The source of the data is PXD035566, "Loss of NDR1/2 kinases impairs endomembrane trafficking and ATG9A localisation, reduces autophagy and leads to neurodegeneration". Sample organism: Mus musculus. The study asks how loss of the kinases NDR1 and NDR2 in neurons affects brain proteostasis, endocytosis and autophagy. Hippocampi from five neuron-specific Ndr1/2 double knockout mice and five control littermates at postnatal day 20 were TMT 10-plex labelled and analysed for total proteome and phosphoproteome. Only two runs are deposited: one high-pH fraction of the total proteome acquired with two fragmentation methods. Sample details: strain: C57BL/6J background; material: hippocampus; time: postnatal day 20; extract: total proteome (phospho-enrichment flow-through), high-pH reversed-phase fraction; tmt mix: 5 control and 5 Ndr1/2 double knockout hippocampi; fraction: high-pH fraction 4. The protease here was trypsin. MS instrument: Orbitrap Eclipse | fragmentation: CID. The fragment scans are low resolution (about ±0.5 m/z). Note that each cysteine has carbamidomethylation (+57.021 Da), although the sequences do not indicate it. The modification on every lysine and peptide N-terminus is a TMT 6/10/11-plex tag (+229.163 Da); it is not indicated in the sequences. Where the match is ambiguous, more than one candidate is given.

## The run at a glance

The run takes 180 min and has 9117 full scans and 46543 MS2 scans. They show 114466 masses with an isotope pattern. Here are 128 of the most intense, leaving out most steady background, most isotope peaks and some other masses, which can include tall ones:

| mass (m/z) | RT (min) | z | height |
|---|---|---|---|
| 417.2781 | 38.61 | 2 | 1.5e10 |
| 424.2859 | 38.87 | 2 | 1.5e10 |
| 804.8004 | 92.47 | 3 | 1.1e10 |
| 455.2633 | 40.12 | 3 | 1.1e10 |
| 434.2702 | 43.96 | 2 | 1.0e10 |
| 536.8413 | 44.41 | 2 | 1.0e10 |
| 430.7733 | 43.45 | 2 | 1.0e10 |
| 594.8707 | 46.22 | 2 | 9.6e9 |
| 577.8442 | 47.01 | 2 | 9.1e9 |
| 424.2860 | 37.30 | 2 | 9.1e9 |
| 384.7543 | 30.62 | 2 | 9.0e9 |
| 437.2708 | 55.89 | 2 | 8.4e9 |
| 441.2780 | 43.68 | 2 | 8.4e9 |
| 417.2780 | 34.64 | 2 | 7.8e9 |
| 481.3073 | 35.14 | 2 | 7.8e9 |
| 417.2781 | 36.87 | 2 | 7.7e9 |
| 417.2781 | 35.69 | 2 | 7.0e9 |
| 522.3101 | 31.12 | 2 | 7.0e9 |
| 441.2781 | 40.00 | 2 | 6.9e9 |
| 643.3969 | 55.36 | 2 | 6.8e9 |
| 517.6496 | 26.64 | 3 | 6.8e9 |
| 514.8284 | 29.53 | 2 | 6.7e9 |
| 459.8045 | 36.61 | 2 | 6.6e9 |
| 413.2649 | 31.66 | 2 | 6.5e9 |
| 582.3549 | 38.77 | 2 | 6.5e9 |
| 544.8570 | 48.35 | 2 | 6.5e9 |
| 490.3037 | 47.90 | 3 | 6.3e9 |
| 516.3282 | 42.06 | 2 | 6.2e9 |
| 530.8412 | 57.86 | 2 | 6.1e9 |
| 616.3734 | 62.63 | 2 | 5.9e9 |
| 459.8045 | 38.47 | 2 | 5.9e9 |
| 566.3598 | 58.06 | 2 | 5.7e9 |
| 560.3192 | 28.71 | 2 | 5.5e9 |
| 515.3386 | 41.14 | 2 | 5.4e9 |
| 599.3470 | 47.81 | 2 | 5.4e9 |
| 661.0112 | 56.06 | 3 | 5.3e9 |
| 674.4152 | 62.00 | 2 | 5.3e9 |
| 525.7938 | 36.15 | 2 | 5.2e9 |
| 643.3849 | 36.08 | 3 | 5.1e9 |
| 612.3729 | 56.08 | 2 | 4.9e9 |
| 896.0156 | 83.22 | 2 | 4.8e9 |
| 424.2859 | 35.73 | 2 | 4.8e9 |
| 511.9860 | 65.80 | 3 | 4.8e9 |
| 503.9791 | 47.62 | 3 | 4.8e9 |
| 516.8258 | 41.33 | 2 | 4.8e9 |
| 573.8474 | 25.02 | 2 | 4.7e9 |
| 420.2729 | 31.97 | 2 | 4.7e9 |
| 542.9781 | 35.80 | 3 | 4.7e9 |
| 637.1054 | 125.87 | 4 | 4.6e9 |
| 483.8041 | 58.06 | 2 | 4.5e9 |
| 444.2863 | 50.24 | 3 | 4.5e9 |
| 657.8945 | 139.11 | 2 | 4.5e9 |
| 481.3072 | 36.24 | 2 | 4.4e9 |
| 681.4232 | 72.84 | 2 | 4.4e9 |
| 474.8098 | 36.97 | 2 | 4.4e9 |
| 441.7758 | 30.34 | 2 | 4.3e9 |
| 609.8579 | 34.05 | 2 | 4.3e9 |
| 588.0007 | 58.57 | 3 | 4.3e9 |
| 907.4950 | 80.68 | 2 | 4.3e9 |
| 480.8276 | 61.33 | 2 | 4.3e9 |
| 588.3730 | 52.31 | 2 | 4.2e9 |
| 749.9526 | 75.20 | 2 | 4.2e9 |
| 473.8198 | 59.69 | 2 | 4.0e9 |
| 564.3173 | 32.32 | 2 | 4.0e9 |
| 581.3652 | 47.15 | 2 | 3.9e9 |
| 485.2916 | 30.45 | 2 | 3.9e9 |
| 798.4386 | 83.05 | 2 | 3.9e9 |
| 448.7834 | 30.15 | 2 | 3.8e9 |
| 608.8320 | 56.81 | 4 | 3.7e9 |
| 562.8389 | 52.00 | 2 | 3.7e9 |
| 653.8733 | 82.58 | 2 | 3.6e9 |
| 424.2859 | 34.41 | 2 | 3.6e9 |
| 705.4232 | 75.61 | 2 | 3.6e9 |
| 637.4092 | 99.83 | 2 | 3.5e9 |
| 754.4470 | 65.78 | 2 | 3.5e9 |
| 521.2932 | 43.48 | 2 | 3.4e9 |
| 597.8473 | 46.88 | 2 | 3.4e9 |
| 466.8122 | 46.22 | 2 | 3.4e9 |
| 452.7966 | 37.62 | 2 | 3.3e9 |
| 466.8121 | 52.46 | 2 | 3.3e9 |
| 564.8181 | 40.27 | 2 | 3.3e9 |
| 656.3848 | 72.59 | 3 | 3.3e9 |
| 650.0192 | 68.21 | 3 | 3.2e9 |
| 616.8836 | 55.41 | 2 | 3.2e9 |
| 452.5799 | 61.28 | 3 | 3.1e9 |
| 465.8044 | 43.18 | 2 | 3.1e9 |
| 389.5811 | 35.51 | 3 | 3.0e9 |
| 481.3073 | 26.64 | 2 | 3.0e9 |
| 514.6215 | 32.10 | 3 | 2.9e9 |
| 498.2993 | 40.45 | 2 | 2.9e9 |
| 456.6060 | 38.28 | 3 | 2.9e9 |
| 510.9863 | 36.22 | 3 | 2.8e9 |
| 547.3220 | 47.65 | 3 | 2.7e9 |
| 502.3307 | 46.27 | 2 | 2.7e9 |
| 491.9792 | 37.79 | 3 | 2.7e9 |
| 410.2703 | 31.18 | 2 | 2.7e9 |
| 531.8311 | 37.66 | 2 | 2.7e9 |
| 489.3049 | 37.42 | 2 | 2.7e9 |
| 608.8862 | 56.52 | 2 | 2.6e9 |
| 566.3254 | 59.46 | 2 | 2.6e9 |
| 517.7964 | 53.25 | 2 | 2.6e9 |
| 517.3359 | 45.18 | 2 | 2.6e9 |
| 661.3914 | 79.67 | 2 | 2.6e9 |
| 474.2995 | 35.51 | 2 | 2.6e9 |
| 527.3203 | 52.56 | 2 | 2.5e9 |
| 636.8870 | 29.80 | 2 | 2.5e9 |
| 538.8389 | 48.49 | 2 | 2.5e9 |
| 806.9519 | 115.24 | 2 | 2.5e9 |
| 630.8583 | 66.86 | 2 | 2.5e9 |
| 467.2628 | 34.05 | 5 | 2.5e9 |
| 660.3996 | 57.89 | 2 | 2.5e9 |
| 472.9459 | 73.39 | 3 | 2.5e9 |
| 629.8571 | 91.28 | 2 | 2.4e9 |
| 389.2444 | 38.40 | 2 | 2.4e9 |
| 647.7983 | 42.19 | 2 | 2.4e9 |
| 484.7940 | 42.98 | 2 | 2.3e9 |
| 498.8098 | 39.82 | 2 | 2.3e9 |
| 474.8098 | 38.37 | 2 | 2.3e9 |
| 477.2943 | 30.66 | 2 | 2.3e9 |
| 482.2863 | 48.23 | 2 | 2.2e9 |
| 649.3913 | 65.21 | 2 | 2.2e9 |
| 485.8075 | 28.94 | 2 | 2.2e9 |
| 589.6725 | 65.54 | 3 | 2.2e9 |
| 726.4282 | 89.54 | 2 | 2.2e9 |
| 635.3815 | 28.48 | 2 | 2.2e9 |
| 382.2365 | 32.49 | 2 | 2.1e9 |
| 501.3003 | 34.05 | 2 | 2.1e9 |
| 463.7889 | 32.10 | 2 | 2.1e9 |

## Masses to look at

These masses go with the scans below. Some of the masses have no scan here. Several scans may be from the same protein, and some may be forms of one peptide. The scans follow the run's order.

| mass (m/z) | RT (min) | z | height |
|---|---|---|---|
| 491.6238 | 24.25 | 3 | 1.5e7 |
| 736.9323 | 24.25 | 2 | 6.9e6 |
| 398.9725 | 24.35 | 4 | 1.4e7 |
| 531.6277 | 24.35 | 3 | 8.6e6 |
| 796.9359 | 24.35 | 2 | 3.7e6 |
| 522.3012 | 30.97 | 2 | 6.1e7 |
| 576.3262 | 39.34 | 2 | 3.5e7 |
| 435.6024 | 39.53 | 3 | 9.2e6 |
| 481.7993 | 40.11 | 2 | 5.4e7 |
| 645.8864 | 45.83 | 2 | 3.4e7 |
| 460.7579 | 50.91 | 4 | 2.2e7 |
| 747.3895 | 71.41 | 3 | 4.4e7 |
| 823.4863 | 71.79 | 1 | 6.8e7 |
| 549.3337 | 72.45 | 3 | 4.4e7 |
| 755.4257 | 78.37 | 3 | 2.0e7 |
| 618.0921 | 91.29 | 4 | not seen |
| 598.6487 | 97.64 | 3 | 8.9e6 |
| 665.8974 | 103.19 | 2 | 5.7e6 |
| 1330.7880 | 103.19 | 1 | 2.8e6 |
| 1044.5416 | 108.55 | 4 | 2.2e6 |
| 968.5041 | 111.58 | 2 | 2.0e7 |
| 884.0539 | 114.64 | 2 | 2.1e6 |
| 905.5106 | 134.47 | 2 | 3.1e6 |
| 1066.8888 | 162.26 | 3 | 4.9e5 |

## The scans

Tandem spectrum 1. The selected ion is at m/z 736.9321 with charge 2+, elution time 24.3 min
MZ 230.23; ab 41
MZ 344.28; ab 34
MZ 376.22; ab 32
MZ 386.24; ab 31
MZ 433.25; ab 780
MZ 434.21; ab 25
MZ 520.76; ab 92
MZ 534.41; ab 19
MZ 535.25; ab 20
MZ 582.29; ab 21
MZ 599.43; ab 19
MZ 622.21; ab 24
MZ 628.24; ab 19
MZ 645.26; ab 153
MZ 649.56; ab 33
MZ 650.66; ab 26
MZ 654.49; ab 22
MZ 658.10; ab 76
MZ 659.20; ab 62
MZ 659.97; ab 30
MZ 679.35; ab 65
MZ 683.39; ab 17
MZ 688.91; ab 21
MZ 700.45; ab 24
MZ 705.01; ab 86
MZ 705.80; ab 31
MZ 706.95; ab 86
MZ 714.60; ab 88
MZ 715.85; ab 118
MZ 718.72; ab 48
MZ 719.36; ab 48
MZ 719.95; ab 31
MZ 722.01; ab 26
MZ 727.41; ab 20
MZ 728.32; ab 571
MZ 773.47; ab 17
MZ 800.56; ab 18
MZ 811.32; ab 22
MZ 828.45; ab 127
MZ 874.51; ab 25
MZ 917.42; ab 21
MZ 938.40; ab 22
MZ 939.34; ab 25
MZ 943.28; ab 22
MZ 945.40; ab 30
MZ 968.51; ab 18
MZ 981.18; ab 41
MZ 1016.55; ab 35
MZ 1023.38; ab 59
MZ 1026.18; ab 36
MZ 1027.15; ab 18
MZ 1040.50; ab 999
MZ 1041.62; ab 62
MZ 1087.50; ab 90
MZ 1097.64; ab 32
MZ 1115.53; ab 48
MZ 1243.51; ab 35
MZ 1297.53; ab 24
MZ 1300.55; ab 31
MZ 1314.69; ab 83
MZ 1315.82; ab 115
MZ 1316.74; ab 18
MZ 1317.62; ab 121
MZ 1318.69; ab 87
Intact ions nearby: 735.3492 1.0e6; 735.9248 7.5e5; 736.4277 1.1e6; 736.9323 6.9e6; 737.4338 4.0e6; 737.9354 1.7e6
Best match: RAAATQPDGK
Conf.: high, 99%
From: Staphylococcal nuclease domain-containing protein 1 (Snd1, Q78PY7)
Labelled peaks: 376.22 (y1+), 433.25 (y2+), 645.26 (y4+), 874.51 (y6+), 945.40 (y7+), 1016.55 (y8+), 1087.50 (y9+), 386.24 (b1+), 700.45 (b5+), 828.45 (b6+), 1040.50 (b8+), 520.76 (b8++), 1097.64 (b9+), 628.24 (y4-NH3+), 582.29 (b4-NH3+), 683.39 (b5-NH3+), 811.32 (b6-NH3+), 1023.38 (b8-NH3+), 728.32 (parent-H2O++), 434.21 (y2+ 13C), 1041.62 (b8+ 13C)

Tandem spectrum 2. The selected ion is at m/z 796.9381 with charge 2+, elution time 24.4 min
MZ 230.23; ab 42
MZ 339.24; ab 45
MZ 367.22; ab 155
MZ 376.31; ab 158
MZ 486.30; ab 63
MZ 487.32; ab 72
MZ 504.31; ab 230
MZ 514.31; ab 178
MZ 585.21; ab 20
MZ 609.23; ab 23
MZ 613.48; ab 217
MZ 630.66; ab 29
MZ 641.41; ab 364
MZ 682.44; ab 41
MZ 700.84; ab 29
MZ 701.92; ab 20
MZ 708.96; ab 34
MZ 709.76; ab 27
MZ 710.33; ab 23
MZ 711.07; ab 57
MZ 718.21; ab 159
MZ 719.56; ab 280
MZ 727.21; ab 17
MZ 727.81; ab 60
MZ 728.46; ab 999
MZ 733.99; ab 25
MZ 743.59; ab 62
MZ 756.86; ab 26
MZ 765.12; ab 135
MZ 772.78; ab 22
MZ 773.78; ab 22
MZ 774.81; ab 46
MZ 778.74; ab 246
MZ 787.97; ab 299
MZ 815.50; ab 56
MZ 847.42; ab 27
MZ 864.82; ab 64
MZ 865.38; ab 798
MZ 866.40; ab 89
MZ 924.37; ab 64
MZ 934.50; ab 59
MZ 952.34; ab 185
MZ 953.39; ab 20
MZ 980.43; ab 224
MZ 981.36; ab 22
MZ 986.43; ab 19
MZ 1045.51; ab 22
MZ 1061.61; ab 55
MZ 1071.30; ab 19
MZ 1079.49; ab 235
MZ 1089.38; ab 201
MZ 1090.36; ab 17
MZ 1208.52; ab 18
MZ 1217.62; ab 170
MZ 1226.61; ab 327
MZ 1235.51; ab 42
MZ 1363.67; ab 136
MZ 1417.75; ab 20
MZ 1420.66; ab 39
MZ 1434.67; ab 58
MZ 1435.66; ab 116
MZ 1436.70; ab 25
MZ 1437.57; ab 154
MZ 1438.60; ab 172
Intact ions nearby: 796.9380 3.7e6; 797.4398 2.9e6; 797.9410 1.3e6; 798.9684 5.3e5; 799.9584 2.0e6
Best match: HFVDSHHQK
Conf.: high, 99%
From: Staphylococcal nuclease domain-containing protein 1 (Snd1, Q78PY7)
Labelled peaks: 376.31 (y1+), 504.31 (y2+), 641.41 (y3+), 778.74 (y4+), 865.38 (y5+), 980.43 (y6+), 1079.49 (y7+), 1226.61 (y8+), 367.22 (b1+), 514.31 (b2+), 613.48 (b3+), 728.46 (b4+), 815.50 (b5+), 952.34 (b6+), 1089.38 (b7+), 1217.62 (b8+), 487.32 (y2-NH3+), 847.42 (y5-H2O+), 710.33 (b4-H2O+), 934.50 (b6-H2O+), 339.24 (a1+), 585.21 (a3+), 787.97 (parent-H2O++), 866.40 (y5+ 13C), 953.39 (b6+ 13C), 981.36 (y6+ 13C), 1090.36 (b7+ 13C)

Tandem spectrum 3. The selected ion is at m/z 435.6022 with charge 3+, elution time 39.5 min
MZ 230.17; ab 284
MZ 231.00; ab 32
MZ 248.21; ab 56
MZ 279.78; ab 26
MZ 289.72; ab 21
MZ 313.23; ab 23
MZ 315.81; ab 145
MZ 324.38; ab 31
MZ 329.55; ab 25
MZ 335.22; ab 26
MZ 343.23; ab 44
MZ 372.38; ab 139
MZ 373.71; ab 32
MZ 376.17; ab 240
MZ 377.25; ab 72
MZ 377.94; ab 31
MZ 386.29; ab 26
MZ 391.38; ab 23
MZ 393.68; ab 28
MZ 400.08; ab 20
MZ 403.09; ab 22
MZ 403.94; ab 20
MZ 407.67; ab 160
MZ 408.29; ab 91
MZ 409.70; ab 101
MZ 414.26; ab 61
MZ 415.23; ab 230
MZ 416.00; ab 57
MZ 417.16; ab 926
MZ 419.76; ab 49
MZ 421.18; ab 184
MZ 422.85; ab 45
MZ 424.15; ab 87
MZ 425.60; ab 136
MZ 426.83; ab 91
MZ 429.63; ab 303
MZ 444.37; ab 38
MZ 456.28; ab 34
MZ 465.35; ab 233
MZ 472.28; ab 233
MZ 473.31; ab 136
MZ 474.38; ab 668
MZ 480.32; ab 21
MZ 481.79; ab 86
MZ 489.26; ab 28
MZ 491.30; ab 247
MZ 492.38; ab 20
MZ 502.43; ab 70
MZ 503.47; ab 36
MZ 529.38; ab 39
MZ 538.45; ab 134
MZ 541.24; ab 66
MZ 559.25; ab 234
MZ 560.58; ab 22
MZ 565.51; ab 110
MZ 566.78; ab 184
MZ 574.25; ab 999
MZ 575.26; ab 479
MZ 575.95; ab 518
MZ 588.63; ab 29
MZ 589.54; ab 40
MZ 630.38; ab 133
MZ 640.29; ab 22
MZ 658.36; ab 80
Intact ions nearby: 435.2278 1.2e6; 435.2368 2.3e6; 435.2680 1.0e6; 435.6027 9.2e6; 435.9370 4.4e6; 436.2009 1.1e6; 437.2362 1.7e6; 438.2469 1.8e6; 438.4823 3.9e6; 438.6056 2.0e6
Best match: LESVRDK
Conf.: high, 99%
From: Structural maintenance of chromosomes protein 1A (Smc1a, Q9CU62)
Labelled peaks: 376.17 (y1+), 491.30 (y2+), 417.16 (y5++), 481.79 (y6++), 343.23 (b1+), 472.28 (b2+), 559.25 (b3+), 658.36 (b4+), 407.67 (b5++), 465.35 (b6++), 429.63 (parent-H2O+++), 377.25 (y1+ 13C), 492.38 (y2+ 13C)

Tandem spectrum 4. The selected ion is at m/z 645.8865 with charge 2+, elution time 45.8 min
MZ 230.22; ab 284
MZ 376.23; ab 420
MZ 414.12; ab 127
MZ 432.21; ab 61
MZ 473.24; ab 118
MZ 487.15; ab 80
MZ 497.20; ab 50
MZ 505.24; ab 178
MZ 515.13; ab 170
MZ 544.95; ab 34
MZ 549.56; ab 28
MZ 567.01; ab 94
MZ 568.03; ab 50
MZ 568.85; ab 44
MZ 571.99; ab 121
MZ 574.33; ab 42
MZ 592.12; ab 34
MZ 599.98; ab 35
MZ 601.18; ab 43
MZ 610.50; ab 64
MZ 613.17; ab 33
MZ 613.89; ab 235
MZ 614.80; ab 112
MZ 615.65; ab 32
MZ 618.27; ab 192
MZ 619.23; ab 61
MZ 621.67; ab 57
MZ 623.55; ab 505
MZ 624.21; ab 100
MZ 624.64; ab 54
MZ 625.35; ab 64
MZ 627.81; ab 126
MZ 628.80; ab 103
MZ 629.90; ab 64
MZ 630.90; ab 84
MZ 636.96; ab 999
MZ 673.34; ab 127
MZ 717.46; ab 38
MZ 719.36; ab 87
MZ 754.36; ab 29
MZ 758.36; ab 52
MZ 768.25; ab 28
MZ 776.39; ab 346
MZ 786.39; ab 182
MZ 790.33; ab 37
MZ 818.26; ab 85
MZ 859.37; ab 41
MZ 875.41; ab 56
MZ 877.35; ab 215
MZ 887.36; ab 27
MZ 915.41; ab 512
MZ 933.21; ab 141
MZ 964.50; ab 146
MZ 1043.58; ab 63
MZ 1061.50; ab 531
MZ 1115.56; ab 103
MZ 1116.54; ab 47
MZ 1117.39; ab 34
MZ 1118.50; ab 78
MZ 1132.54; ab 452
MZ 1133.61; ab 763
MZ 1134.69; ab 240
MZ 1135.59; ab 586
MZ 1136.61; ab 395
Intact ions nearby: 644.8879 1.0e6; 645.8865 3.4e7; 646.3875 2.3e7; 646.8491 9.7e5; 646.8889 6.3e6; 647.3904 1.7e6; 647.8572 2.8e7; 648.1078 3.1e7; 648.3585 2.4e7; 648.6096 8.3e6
Best match: PSTGTLEK
Conf.: high, 99%
From: Glypican-1 (Gpc1, Q9QZF2)
Labelled peaks: 376.23 (y1+), 505.24 (y2+), 618.27 (y3+), 719.36 (y4+), 776.39 (y5+), 877.35 (y6+), 964.50 (y7+), 414.12 (b2+), 515.13 (b3+), 673.34 (b5+), 786.39 (b6+), 915.41 (b7+), 859.37 (y6-H2O+), 497.20 (b3-H2O+), 636.96 (parent-H2O++), 619.23 (y3+ 13C)

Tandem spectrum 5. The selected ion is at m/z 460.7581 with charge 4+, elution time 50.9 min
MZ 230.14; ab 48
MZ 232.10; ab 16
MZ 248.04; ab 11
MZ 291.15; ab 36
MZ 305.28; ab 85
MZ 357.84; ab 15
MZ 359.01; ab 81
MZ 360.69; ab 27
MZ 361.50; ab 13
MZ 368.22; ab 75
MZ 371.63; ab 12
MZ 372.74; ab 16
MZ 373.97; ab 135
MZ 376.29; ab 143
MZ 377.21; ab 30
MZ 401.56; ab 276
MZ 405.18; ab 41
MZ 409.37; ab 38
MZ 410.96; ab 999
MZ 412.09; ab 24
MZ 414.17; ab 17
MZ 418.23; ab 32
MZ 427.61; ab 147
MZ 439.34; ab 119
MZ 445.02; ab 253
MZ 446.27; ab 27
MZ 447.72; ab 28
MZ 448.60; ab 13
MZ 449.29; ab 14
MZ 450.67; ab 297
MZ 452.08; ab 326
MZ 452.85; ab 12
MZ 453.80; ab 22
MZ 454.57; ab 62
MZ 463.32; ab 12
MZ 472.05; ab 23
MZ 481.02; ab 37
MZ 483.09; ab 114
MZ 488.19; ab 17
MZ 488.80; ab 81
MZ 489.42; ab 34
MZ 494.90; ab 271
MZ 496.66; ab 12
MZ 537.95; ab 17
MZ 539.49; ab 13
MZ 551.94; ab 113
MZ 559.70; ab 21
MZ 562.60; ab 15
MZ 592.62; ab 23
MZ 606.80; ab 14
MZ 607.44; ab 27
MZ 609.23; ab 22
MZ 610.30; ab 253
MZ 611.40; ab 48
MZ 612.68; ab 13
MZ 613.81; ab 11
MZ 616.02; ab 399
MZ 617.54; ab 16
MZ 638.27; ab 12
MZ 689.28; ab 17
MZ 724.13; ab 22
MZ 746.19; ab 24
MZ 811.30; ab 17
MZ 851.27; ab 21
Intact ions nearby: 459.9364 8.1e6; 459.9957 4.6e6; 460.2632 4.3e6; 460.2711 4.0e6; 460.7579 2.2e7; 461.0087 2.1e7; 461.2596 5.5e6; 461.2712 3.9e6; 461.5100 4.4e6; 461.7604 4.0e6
Best match: ELHLEHNQFSK
Conf.: high, 99%
From: Leucine-rich repeat transmembrane neuronal protein 4 (Lrrtm4, Q80XG9) (or a close relative)
Labelled peaks: 376.29 (y1+), 610.30 (y3+), 559.70 (y7++), 359.01 (b1+), 609.23 (b3+), 305.28 (b3++), 551.94 (b7++), 616.02 (b8++), 410.96 (b8+++), 446.27 (y2-NH3+), 494.90 (b6++ or y10+++), 377.21 (y1+ 13C), 611.40 (y3+ 13C)

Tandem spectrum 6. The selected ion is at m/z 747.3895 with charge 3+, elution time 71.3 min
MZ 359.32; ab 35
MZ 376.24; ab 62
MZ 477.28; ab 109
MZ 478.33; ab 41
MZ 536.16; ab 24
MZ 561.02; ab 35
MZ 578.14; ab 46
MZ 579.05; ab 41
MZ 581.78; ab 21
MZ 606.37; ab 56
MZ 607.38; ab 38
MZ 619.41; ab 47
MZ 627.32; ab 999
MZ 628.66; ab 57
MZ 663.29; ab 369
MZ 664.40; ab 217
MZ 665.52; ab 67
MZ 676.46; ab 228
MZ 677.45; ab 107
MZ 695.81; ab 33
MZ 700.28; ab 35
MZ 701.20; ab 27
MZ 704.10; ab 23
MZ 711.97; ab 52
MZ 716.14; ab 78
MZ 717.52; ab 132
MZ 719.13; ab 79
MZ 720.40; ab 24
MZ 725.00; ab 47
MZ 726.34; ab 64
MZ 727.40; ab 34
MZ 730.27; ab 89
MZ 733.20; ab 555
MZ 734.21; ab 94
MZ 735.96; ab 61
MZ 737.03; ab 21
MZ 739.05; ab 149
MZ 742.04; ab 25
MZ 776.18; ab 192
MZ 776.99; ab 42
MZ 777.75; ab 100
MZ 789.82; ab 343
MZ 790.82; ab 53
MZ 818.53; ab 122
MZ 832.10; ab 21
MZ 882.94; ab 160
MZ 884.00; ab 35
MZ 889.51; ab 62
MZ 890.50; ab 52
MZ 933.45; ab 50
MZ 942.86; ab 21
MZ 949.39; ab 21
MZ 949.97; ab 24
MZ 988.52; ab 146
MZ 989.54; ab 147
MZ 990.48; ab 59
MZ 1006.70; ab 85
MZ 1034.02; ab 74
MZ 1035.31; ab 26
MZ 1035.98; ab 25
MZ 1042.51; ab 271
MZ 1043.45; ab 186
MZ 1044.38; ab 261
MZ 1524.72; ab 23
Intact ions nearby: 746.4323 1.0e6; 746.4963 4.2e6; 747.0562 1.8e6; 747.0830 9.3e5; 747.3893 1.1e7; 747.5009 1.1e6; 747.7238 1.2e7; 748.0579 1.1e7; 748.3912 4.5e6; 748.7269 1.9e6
Best match: NGCRPYCDVLIGETK
Conf.: high, 99%
From: Auxilin (Dnajc6, Q80TZ3)
Labelled peaks: 376.24 (y1+), 477.28 (y2+), 606.37 (y3+), 663.29 (y4+), 889.51 (y6+), 988.52 (y7+), 676.46 (b9++), 733.20 (b10++), 789.82 (b11++), 700.28 (b4-NH3+), 478.33 (y2+ 13C)

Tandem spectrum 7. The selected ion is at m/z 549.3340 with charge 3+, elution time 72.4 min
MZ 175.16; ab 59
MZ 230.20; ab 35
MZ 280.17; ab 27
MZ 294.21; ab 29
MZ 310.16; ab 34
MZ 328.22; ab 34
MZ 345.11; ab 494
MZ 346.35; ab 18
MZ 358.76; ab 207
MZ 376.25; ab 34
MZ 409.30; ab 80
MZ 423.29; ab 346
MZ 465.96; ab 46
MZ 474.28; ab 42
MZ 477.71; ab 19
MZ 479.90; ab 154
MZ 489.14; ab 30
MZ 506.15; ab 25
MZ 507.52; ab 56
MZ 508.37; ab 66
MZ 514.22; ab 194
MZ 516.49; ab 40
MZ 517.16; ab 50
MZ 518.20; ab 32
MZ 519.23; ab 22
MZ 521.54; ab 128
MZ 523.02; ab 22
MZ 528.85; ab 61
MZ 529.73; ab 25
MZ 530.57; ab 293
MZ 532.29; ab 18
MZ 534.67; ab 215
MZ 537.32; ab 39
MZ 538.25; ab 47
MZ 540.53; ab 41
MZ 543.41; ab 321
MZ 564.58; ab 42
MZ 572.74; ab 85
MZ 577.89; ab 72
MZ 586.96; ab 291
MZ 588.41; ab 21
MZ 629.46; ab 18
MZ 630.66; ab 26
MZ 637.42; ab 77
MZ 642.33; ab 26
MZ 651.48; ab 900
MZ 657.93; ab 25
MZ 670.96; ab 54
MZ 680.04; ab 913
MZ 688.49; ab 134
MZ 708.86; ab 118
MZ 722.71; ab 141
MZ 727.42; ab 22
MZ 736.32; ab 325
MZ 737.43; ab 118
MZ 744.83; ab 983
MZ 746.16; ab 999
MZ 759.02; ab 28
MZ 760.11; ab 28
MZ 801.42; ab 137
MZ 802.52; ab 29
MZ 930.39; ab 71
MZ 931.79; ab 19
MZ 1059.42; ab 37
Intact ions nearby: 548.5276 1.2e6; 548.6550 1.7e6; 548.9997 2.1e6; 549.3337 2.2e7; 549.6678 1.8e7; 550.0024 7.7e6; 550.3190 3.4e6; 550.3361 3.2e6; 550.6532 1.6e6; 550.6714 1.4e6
Best match: KEELTLEGIR
Conf.: high, 99%
From: Eukaryotic initiation factor 4A-I (Eif4a1, P60843)
Labelled peaks: 175.16 (y1+), 345.11 (y3+), 474.28 (y4+), 801.42 (y7+), 930.39 (y8+), 358.76 (b2++), 423.29 (b3++), 479.90 (b4++), 586.96 (b6++), 651.48 (b7++), 680.04 (b8++), 736.32 (b9++), 530.57 (y9++ or b5++), 688.49 (a2+ or y6+), 543.41 (parent-H2O+++), 802.52 (y7+ 13C)

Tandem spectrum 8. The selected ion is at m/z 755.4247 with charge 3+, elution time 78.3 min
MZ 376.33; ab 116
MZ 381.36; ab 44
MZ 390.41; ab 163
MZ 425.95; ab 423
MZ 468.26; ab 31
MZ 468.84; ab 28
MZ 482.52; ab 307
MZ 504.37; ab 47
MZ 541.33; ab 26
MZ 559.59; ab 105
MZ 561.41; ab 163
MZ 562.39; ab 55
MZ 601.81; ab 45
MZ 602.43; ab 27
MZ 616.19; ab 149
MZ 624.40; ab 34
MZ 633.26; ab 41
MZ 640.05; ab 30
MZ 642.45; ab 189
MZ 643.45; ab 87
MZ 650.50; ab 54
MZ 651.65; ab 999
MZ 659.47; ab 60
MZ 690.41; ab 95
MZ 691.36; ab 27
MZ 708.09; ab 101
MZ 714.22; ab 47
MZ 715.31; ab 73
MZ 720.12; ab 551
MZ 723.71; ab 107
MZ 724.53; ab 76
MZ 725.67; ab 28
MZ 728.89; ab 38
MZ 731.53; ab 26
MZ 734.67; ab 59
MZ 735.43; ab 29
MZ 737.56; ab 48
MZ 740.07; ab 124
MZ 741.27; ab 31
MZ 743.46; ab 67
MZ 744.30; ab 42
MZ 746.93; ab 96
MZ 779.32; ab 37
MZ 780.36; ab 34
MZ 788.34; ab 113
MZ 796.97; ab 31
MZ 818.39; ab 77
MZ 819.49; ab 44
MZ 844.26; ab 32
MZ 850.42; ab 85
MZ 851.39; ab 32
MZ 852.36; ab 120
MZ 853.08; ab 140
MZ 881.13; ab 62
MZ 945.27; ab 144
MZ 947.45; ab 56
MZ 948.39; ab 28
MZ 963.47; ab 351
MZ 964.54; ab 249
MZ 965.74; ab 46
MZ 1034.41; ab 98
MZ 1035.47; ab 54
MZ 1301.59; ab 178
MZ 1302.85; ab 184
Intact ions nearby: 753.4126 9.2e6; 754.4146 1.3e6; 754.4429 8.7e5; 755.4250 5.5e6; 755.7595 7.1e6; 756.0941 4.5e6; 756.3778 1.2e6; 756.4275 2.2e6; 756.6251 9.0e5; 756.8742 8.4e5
Best match: TPLTHALPGLSEQEGQK
Conf.: high, 99%
From: Glypican-1 (Gpc1, Q9QZF2)
Labelled peaks: 376.33 (y1+), 504.37 (y2+), 561.41 (y3+), 690.41 (y4+), 818.39 (y5+), 947.45 (y6+), 1034.41 (y7+), 1301.59 (y10+), 651.65 (y10++), 708.09 (y11++), 743.46 (y12++), 541.33 (b3+), 642.45 (b4+), 390.41 (b5++), 850.42 (b6+), 425.95 (b6++), 963.47 (b7+), 482.52 (b7++), 559.59 (b9++), 616.19 (b10++), 659.47 (b11++), 723.71 (b12++), 788.34 (b13++), 852.36 (b14++), 881.13 (b15++), 945.27 (b16++), 624.40 (b4-H2O+), 562.39 (y3+ 13C), 643.45 (b4+ 13C), 691.36 (y4+ 13C), 819.49 (y5+ 13C), 851.39 (b6+ 13C), 948.39 (y6+ 13C), 964.54 (b7+ 13C), 1035.47 (y7+ 13C)

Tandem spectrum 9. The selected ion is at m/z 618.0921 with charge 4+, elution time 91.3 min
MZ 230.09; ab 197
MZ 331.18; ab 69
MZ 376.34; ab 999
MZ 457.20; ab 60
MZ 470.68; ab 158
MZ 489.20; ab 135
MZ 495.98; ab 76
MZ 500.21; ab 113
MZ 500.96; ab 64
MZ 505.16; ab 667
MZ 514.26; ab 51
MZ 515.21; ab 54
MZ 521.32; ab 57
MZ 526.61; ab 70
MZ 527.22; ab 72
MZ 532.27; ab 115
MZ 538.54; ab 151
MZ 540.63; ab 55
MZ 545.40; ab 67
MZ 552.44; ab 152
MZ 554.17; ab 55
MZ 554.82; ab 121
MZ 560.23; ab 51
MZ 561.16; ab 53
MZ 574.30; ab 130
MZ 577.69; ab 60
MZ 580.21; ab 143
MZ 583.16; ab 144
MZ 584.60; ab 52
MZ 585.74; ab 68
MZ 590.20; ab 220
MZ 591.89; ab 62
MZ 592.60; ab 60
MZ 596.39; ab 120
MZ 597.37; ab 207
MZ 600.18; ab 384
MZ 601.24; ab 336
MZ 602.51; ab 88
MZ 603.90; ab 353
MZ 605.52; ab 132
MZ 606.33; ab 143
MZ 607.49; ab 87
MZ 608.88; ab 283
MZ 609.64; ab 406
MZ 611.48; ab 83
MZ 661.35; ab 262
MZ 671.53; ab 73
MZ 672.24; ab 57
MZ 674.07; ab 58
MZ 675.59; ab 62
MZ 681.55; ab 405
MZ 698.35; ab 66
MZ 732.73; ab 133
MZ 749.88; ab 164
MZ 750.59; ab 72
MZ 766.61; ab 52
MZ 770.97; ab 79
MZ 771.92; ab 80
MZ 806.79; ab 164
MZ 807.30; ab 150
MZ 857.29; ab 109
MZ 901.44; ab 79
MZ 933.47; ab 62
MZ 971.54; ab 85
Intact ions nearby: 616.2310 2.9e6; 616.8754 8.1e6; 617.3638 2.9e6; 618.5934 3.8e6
Best match: NLFGPVNHEELTRDLEK
Conf.: high, 99%
From: Cyclin-dependent kinase inhibitor 1B (Cdkn1b, P46414)
Labelled peaks: 376.34 (y1+), 505.16 (y2+), 552.44 (y7++), 681.55 (y9++), 749.88 (y10++), 806.79 (y11++), 538.54 (y11+++), 603.90 (y13+++), 933.47 (y14++), 457.20 (b2+), 661.35 (b4+), 857.29 (b6+), 971.54 (b7+), 554.82 (b8++)

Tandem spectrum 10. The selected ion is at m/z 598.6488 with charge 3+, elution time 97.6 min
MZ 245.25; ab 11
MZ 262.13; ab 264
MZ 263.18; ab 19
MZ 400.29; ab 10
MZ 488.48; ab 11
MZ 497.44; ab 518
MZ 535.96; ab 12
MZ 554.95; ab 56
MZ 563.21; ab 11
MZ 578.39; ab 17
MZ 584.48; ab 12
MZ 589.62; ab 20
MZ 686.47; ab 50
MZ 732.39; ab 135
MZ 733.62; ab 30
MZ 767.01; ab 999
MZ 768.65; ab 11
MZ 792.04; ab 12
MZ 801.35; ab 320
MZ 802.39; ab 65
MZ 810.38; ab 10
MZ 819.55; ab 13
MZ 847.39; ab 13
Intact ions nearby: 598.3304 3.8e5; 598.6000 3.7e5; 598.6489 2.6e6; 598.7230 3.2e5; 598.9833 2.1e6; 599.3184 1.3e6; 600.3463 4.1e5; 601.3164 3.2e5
Best match: NQVDDIRSFLDSR
Conf.: high, 99%
From: Auxilin (Dnajc6, Q80TZ3)
Labelled peaks: 262.13 (y2+), 497.44 (y8++), 554.95 (y9++), 686.47 (b4+), 801.35 (b5+), 767.01 (b11++), 802.39 (b5+ 13C)

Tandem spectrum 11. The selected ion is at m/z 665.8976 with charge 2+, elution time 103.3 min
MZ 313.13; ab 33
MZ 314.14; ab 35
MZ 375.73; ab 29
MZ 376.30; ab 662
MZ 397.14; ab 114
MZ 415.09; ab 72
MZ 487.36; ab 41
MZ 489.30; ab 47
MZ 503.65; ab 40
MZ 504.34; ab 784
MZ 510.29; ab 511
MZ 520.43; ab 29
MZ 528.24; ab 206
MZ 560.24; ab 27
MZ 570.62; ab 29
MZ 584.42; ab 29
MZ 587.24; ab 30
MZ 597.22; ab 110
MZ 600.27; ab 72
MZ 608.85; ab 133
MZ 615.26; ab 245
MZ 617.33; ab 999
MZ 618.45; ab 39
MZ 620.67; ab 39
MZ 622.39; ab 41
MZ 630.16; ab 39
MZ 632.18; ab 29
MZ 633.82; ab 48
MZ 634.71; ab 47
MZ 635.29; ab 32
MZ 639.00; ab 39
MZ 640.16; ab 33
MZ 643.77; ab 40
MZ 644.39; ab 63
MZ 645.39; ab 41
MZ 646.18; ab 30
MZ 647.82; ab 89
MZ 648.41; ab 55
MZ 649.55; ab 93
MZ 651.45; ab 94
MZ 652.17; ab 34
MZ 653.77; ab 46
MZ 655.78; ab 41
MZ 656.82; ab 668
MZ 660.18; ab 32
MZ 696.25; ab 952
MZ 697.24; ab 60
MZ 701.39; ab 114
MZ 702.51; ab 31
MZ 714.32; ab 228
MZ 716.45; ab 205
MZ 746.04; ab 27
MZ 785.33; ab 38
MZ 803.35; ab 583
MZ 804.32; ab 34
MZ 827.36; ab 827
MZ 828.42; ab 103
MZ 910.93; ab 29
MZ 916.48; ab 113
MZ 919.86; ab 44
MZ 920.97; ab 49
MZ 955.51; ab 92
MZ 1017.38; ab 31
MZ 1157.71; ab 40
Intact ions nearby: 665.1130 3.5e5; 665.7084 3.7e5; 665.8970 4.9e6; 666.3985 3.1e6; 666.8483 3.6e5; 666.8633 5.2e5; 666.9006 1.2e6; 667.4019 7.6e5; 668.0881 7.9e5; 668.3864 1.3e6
Best match: CLPNLQK
Conf.: fairly high, 85%
From: Leucine-rich repeat transmembrane neuronal protein 4 (Lrrtm4, Q80XG9)
Labelled peaks: 376.30 (y1+), 504.34 (y2+), 617.33 (y3+), 828.42 (y5+), 600.27 (b3+), 714.32 (b4+), 827.36 (b5+), 955.51 (b6+), 696.25 (b4-H2O+), 656.82 (parent-H2O++), 618.45 (y3+ 13C)

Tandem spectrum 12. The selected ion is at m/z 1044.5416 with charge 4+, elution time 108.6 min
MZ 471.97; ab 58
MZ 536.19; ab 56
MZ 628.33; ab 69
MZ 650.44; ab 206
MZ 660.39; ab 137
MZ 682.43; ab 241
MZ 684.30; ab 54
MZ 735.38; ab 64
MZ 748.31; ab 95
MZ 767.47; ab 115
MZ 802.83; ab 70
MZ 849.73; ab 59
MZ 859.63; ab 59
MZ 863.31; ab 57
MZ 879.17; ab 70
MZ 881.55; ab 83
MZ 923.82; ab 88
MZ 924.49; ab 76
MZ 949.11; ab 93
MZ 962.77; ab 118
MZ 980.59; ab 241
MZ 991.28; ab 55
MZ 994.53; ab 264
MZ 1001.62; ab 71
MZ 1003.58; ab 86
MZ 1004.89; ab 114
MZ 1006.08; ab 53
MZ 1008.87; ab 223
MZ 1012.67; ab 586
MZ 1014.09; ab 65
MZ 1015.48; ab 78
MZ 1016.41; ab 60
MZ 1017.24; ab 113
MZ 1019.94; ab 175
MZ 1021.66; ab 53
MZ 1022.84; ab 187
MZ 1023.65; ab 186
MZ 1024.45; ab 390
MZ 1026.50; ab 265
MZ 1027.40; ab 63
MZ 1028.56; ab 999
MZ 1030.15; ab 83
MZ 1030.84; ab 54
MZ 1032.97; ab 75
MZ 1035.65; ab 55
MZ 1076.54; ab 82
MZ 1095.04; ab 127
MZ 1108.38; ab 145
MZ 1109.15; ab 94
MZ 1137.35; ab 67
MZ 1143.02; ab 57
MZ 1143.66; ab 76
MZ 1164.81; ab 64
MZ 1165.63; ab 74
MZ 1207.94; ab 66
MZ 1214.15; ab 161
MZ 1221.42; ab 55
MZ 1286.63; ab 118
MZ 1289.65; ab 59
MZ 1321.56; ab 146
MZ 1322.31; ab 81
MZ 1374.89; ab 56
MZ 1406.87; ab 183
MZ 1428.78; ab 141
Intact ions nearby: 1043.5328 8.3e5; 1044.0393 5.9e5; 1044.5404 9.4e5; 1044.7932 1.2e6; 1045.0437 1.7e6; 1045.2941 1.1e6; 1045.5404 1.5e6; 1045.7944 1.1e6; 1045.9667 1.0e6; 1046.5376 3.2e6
Best match: GRYLPEVM(ox)GDGLANQINNPEVEVDITKPDM(ox)TIR
Conf.: fairly high, 90%
From: Glypican-1 (Gpc1, Q9QZF2)
Labelled peaks: 536.19 (y4+), 748.31 (y6+), 660.39 (y9++), 994.53 (y15++), 1286.63 (y20++), 1406.87 (y23++), 682.43 (b10++), 923.82 (b15++), 980.59 (b16++), 1095.04 (b18++), 1143.02 (b19++), 1428.78 (b24++), 1214.15 (b29+++), 1026.50 (b7-H2O+), 1028.56 (b17-H2O++), 767.47 (b12++ or y11++), 881.55 (y13++ or y21+++), 1321.56 (b22++ or y21++), 1027.40 (b7-H2O+ 13C)

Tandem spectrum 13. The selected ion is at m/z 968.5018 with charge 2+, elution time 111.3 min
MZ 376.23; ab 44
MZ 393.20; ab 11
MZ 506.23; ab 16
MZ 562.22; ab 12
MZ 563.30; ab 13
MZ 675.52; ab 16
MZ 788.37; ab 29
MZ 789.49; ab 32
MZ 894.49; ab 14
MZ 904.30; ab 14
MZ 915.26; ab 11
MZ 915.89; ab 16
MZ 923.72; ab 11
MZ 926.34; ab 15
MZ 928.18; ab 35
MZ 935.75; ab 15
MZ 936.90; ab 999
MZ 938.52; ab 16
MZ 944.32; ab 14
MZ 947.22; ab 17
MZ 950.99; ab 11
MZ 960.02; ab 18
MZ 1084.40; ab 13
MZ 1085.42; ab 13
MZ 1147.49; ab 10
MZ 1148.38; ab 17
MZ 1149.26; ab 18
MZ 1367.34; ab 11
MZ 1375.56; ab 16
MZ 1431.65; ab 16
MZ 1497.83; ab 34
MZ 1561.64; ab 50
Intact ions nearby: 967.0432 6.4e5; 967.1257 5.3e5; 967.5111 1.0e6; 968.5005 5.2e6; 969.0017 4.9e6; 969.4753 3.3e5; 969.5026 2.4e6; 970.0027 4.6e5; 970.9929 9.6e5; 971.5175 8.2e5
Best match: YLGYM(ox)CDLLADK
Conf.: fairly high, 90%
From: Auxilin (Dnajc6, Q80TZ3)
Labelled peaks: 376.23 (y1+), 788.37 (y5+), 393.20 (b1+), 563.30 (b3+)

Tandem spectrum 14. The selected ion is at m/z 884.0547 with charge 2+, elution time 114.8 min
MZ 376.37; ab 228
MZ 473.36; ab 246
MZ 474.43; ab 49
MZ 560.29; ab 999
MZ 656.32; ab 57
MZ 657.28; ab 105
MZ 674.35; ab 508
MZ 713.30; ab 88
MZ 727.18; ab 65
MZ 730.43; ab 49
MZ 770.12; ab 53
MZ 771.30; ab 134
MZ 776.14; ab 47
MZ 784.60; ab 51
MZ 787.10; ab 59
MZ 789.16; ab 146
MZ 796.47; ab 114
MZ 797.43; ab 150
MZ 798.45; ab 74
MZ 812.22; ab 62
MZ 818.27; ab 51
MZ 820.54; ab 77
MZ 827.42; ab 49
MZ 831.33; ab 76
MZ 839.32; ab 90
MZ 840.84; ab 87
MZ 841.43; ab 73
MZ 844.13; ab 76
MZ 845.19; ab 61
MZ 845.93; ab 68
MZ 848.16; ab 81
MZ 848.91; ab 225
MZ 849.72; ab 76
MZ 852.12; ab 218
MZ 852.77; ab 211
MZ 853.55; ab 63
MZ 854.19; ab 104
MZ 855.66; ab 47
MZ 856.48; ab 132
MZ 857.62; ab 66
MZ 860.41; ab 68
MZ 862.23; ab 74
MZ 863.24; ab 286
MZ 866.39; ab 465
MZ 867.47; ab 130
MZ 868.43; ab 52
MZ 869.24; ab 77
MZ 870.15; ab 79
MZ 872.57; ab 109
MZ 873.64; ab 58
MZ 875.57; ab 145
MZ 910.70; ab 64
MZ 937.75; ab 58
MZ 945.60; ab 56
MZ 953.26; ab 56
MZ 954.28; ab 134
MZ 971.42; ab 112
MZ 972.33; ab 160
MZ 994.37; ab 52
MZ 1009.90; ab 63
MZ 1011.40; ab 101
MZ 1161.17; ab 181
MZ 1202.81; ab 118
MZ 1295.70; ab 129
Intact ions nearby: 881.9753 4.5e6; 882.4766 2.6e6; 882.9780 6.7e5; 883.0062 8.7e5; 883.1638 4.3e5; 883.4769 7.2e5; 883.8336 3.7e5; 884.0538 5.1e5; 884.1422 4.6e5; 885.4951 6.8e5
Best match: VVVEDTVPIIPK
Conf.: fairly high, 90%
From: Short transient receptor potential channel 4 (Trpc4, Q9QUQ5)
Labelled peaks: 376.37 (y1+), 473.36 (y2+), 796.47 (y5+), 656.32 (b4+), 771.30 (b5+), 872.57 (b6+), 971.42 (b7+), 474.43 (y2+ 13C), 873.64 (b6+ 13C)

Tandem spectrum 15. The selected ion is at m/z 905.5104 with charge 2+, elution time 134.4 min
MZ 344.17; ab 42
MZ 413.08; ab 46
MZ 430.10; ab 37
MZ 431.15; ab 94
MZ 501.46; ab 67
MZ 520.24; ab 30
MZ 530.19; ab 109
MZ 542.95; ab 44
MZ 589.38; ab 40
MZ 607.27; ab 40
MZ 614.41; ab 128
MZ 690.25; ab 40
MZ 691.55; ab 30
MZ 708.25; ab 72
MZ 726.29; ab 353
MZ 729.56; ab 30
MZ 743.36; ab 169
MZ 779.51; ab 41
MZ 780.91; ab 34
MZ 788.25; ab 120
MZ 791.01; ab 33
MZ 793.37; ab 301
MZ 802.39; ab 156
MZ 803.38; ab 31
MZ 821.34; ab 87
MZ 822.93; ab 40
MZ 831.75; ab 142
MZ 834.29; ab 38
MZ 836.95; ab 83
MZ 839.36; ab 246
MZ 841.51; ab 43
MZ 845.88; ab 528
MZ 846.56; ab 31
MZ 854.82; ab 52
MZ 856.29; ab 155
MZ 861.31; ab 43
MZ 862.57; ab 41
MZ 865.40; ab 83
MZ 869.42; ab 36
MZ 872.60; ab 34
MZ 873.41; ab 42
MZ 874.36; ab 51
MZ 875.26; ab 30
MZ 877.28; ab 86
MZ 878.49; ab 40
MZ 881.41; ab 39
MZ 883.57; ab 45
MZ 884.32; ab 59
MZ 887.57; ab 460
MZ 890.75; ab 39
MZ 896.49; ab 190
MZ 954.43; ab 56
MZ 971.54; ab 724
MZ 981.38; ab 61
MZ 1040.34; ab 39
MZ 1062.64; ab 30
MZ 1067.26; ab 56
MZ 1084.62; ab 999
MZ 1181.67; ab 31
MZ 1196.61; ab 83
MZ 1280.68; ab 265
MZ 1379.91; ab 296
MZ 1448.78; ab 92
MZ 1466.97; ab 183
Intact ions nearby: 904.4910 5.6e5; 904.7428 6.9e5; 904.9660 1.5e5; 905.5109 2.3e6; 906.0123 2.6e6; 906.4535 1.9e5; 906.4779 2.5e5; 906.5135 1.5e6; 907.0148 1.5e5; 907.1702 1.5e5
Best match: LSAIEIDIPVVSHST
Conf.: high, 99%
From: Claudin-12 (Cldn12, Q9ET43)
Labelled peaks: 344.17 (y3+), 431.15 (y4+), 530.19 (y5+), 726.29 (y7+), 839.36 (y8+), 954.43 (y9+), 1196.61 (y11+), 614.41 (b4+), 743.36 (b5+), 971.54 (b7+), 1084.62 (b8+), 1181.67 (b9+), 1280.68 (b10+), 1379.91 (b11+), 1466.97 (b12+), 802.39 (b13++), 845.88 (b14++), 413.08 (y4-H2O+), 708.25 (y7-H2O+), 821.34 (y8-H2O+), 1448.78 (b12-H2O+), 836.95 (b14-H2O++), 896.49 (parent-H2O++)

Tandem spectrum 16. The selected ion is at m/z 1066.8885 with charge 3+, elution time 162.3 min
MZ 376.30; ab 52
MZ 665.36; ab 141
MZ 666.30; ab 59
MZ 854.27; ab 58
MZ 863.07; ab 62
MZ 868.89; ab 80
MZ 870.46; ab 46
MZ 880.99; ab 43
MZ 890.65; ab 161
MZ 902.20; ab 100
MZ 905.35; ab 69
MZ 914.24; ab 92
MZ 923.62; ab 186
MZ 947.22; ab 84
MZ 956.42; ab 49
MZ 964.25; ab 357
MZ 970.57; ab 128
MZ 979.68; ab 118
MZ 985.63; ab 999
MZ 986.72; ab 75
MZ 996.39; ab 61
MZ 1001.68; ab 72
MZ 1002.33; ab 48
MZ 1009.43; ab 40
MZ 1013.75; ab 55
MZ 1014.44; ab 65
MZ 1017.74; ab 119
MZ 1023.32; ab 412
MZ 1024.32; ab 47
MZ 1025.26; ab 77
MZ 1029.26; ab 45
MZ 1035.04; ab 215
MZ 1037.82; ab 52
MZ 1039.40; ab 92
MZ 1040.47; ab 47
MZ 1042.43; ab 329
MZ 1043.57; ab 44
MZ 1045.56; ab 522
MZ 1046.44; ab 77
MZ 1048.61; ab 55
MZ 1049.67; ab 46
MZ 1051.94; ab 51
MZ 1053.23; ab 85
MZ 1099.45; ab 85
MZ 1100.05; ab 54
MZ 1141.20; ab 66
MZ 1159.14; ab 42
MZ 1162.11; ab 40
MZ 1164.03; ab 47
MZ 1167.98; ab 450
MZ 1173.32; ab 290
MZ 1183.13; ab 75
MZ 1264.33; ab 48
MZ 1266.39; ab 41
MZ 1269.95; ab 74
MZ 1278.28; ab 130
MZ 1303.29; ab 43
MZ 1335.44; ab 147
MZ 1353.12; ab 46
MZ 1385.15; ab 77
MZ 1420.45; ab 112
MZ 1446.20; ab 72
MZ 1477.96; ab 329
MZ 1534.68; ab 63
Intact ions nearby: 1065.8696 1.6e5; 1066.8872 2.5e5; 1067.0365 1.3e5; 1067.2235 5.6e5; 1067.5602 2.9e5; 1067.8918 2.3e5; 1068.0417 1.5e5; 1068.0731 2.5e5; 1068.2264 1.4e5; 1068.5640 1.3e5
Best match: RTLRDIETFYNTSIEEM(ox)PLNVADLI
Conf.: high, 99%
From: Eukaryotic initiation factor 4A-I (Eif4a1, P60843)
Labelled peaks: 1001.68 (y9+), 870.46 (b12++), 914.24 (b13++), 970.57 (b14++), 1035.04 (b15++), 1099.45 (b16++), 1173.32 (b17++), 1278.28 (b19++), 1335.44 (b20++), 890.65 (b20+++), 923.62 (b21+++), 1420.45 (b22++), 947.22 (b22+++), 1477.96 (b23++), 985.63 (b23+++), 1023.32 (b24+++)

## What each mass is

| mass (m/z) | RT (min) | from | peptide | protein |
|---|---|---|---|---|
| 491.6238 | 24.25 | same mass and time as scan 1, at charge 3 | RAAATQPDGK | Snd1 |
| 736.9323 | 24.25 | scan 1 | RAAATQPDGK | Snd1 |
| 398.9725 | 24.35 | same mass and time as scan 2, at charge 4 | HFVDSHHQK | Snd1 |
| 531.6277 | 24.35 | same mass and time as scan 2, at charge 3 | HFVDSHHQK | Snd1 |
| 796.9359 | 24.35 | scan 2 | HFVDSHHQK | Snd1 |
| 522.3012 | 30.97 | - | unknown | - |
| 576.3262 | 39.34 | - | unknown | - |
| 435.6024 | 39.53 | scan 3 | LESVRDK | Smc1a |
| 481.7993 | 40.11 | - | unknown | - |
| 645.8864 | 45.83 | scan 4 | PSTGTLEK | Gpc1 |
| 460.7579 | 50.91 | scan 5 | ELHLEHNQFSK | Lrrtm4 (or a close relative) |
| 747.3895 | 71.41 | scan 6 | NGCRPYCDVLIGETK | Dnajc6 |
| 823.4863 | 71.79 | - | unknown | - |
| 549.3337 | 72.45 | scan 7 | KEELTLEGIR | Eif4a1 |
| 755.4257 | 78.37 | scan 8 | TPLTHALPGLSEQEGQK | Gpc1 |
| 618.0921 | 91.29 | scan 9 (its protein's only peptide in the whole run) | NLFGPVNHEELTRDLEK | Cdkn1b (rests on one peptide) |
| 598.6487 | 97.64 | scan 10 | NQVDDIRSFLDSR | Dnajc6 |
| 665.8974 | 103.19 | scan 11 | CLPNLQK | Lrrtm4 |
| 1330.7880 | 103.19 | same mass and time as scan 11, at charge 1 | CLPNLQK | Lrrtm4 |
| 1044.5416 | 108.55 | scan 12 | GRYLPEVM(ox)GDGLANQINNPEVEVDITKPDM(ox)TIR | Gpc1 |
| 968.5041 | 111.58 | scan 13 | YLGYM(ox)CDLLADK | Dnajc6 |
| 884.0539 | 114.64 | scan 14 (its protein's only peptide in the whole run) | VVVEDTVPIIPK | Trpc4 (rests on one peptide) |
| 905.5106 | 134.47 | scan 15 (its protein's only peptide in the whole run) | LSAIEIDIPVVSHST | Cldn12 (rests on one peptide) |
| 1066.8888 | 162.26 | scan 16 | RTLRDIETFYNTSIEEM(ox)PLNVADLI | Eif4a1 |

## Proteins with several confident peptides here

- Scans 1 and 2: 2 peptides of Staphylococcal nuclease domain-containing protein 1 (Snd1, Q78PY7). These scans cover residues 62-71 and 185-193 of its 910 residues.
- Scans 4, 8 and 12: 3 peptides of Glypican-1 (Gpc1, Q9QZF2). These scans cover residues 369-376, 421-453 and 511-527 of its 557 residues.
- Scans 5 and 11: 2 peptides of Leucine-rich repeat transmembrane neuronal protein 4 (Lrrtm4, Q80XG9). These scans cover residues 209-219 and 275-281 of its 590 residues. 1 of the peptides could also come from a close relative.
- Scans 6, 10 and 13: 3 peptides of Auxilin (Dnajc6, Q80TZ3). These scans cover residues 114-126, 236-247 and 274-288 of its 938 residues.
- Scans 7 and 16: 2 peptides of Eukaryotic initiation factor 4A-I (Eif4a1, P60843). These scans cover residues 238-247 and 382-406 of its 406 residues.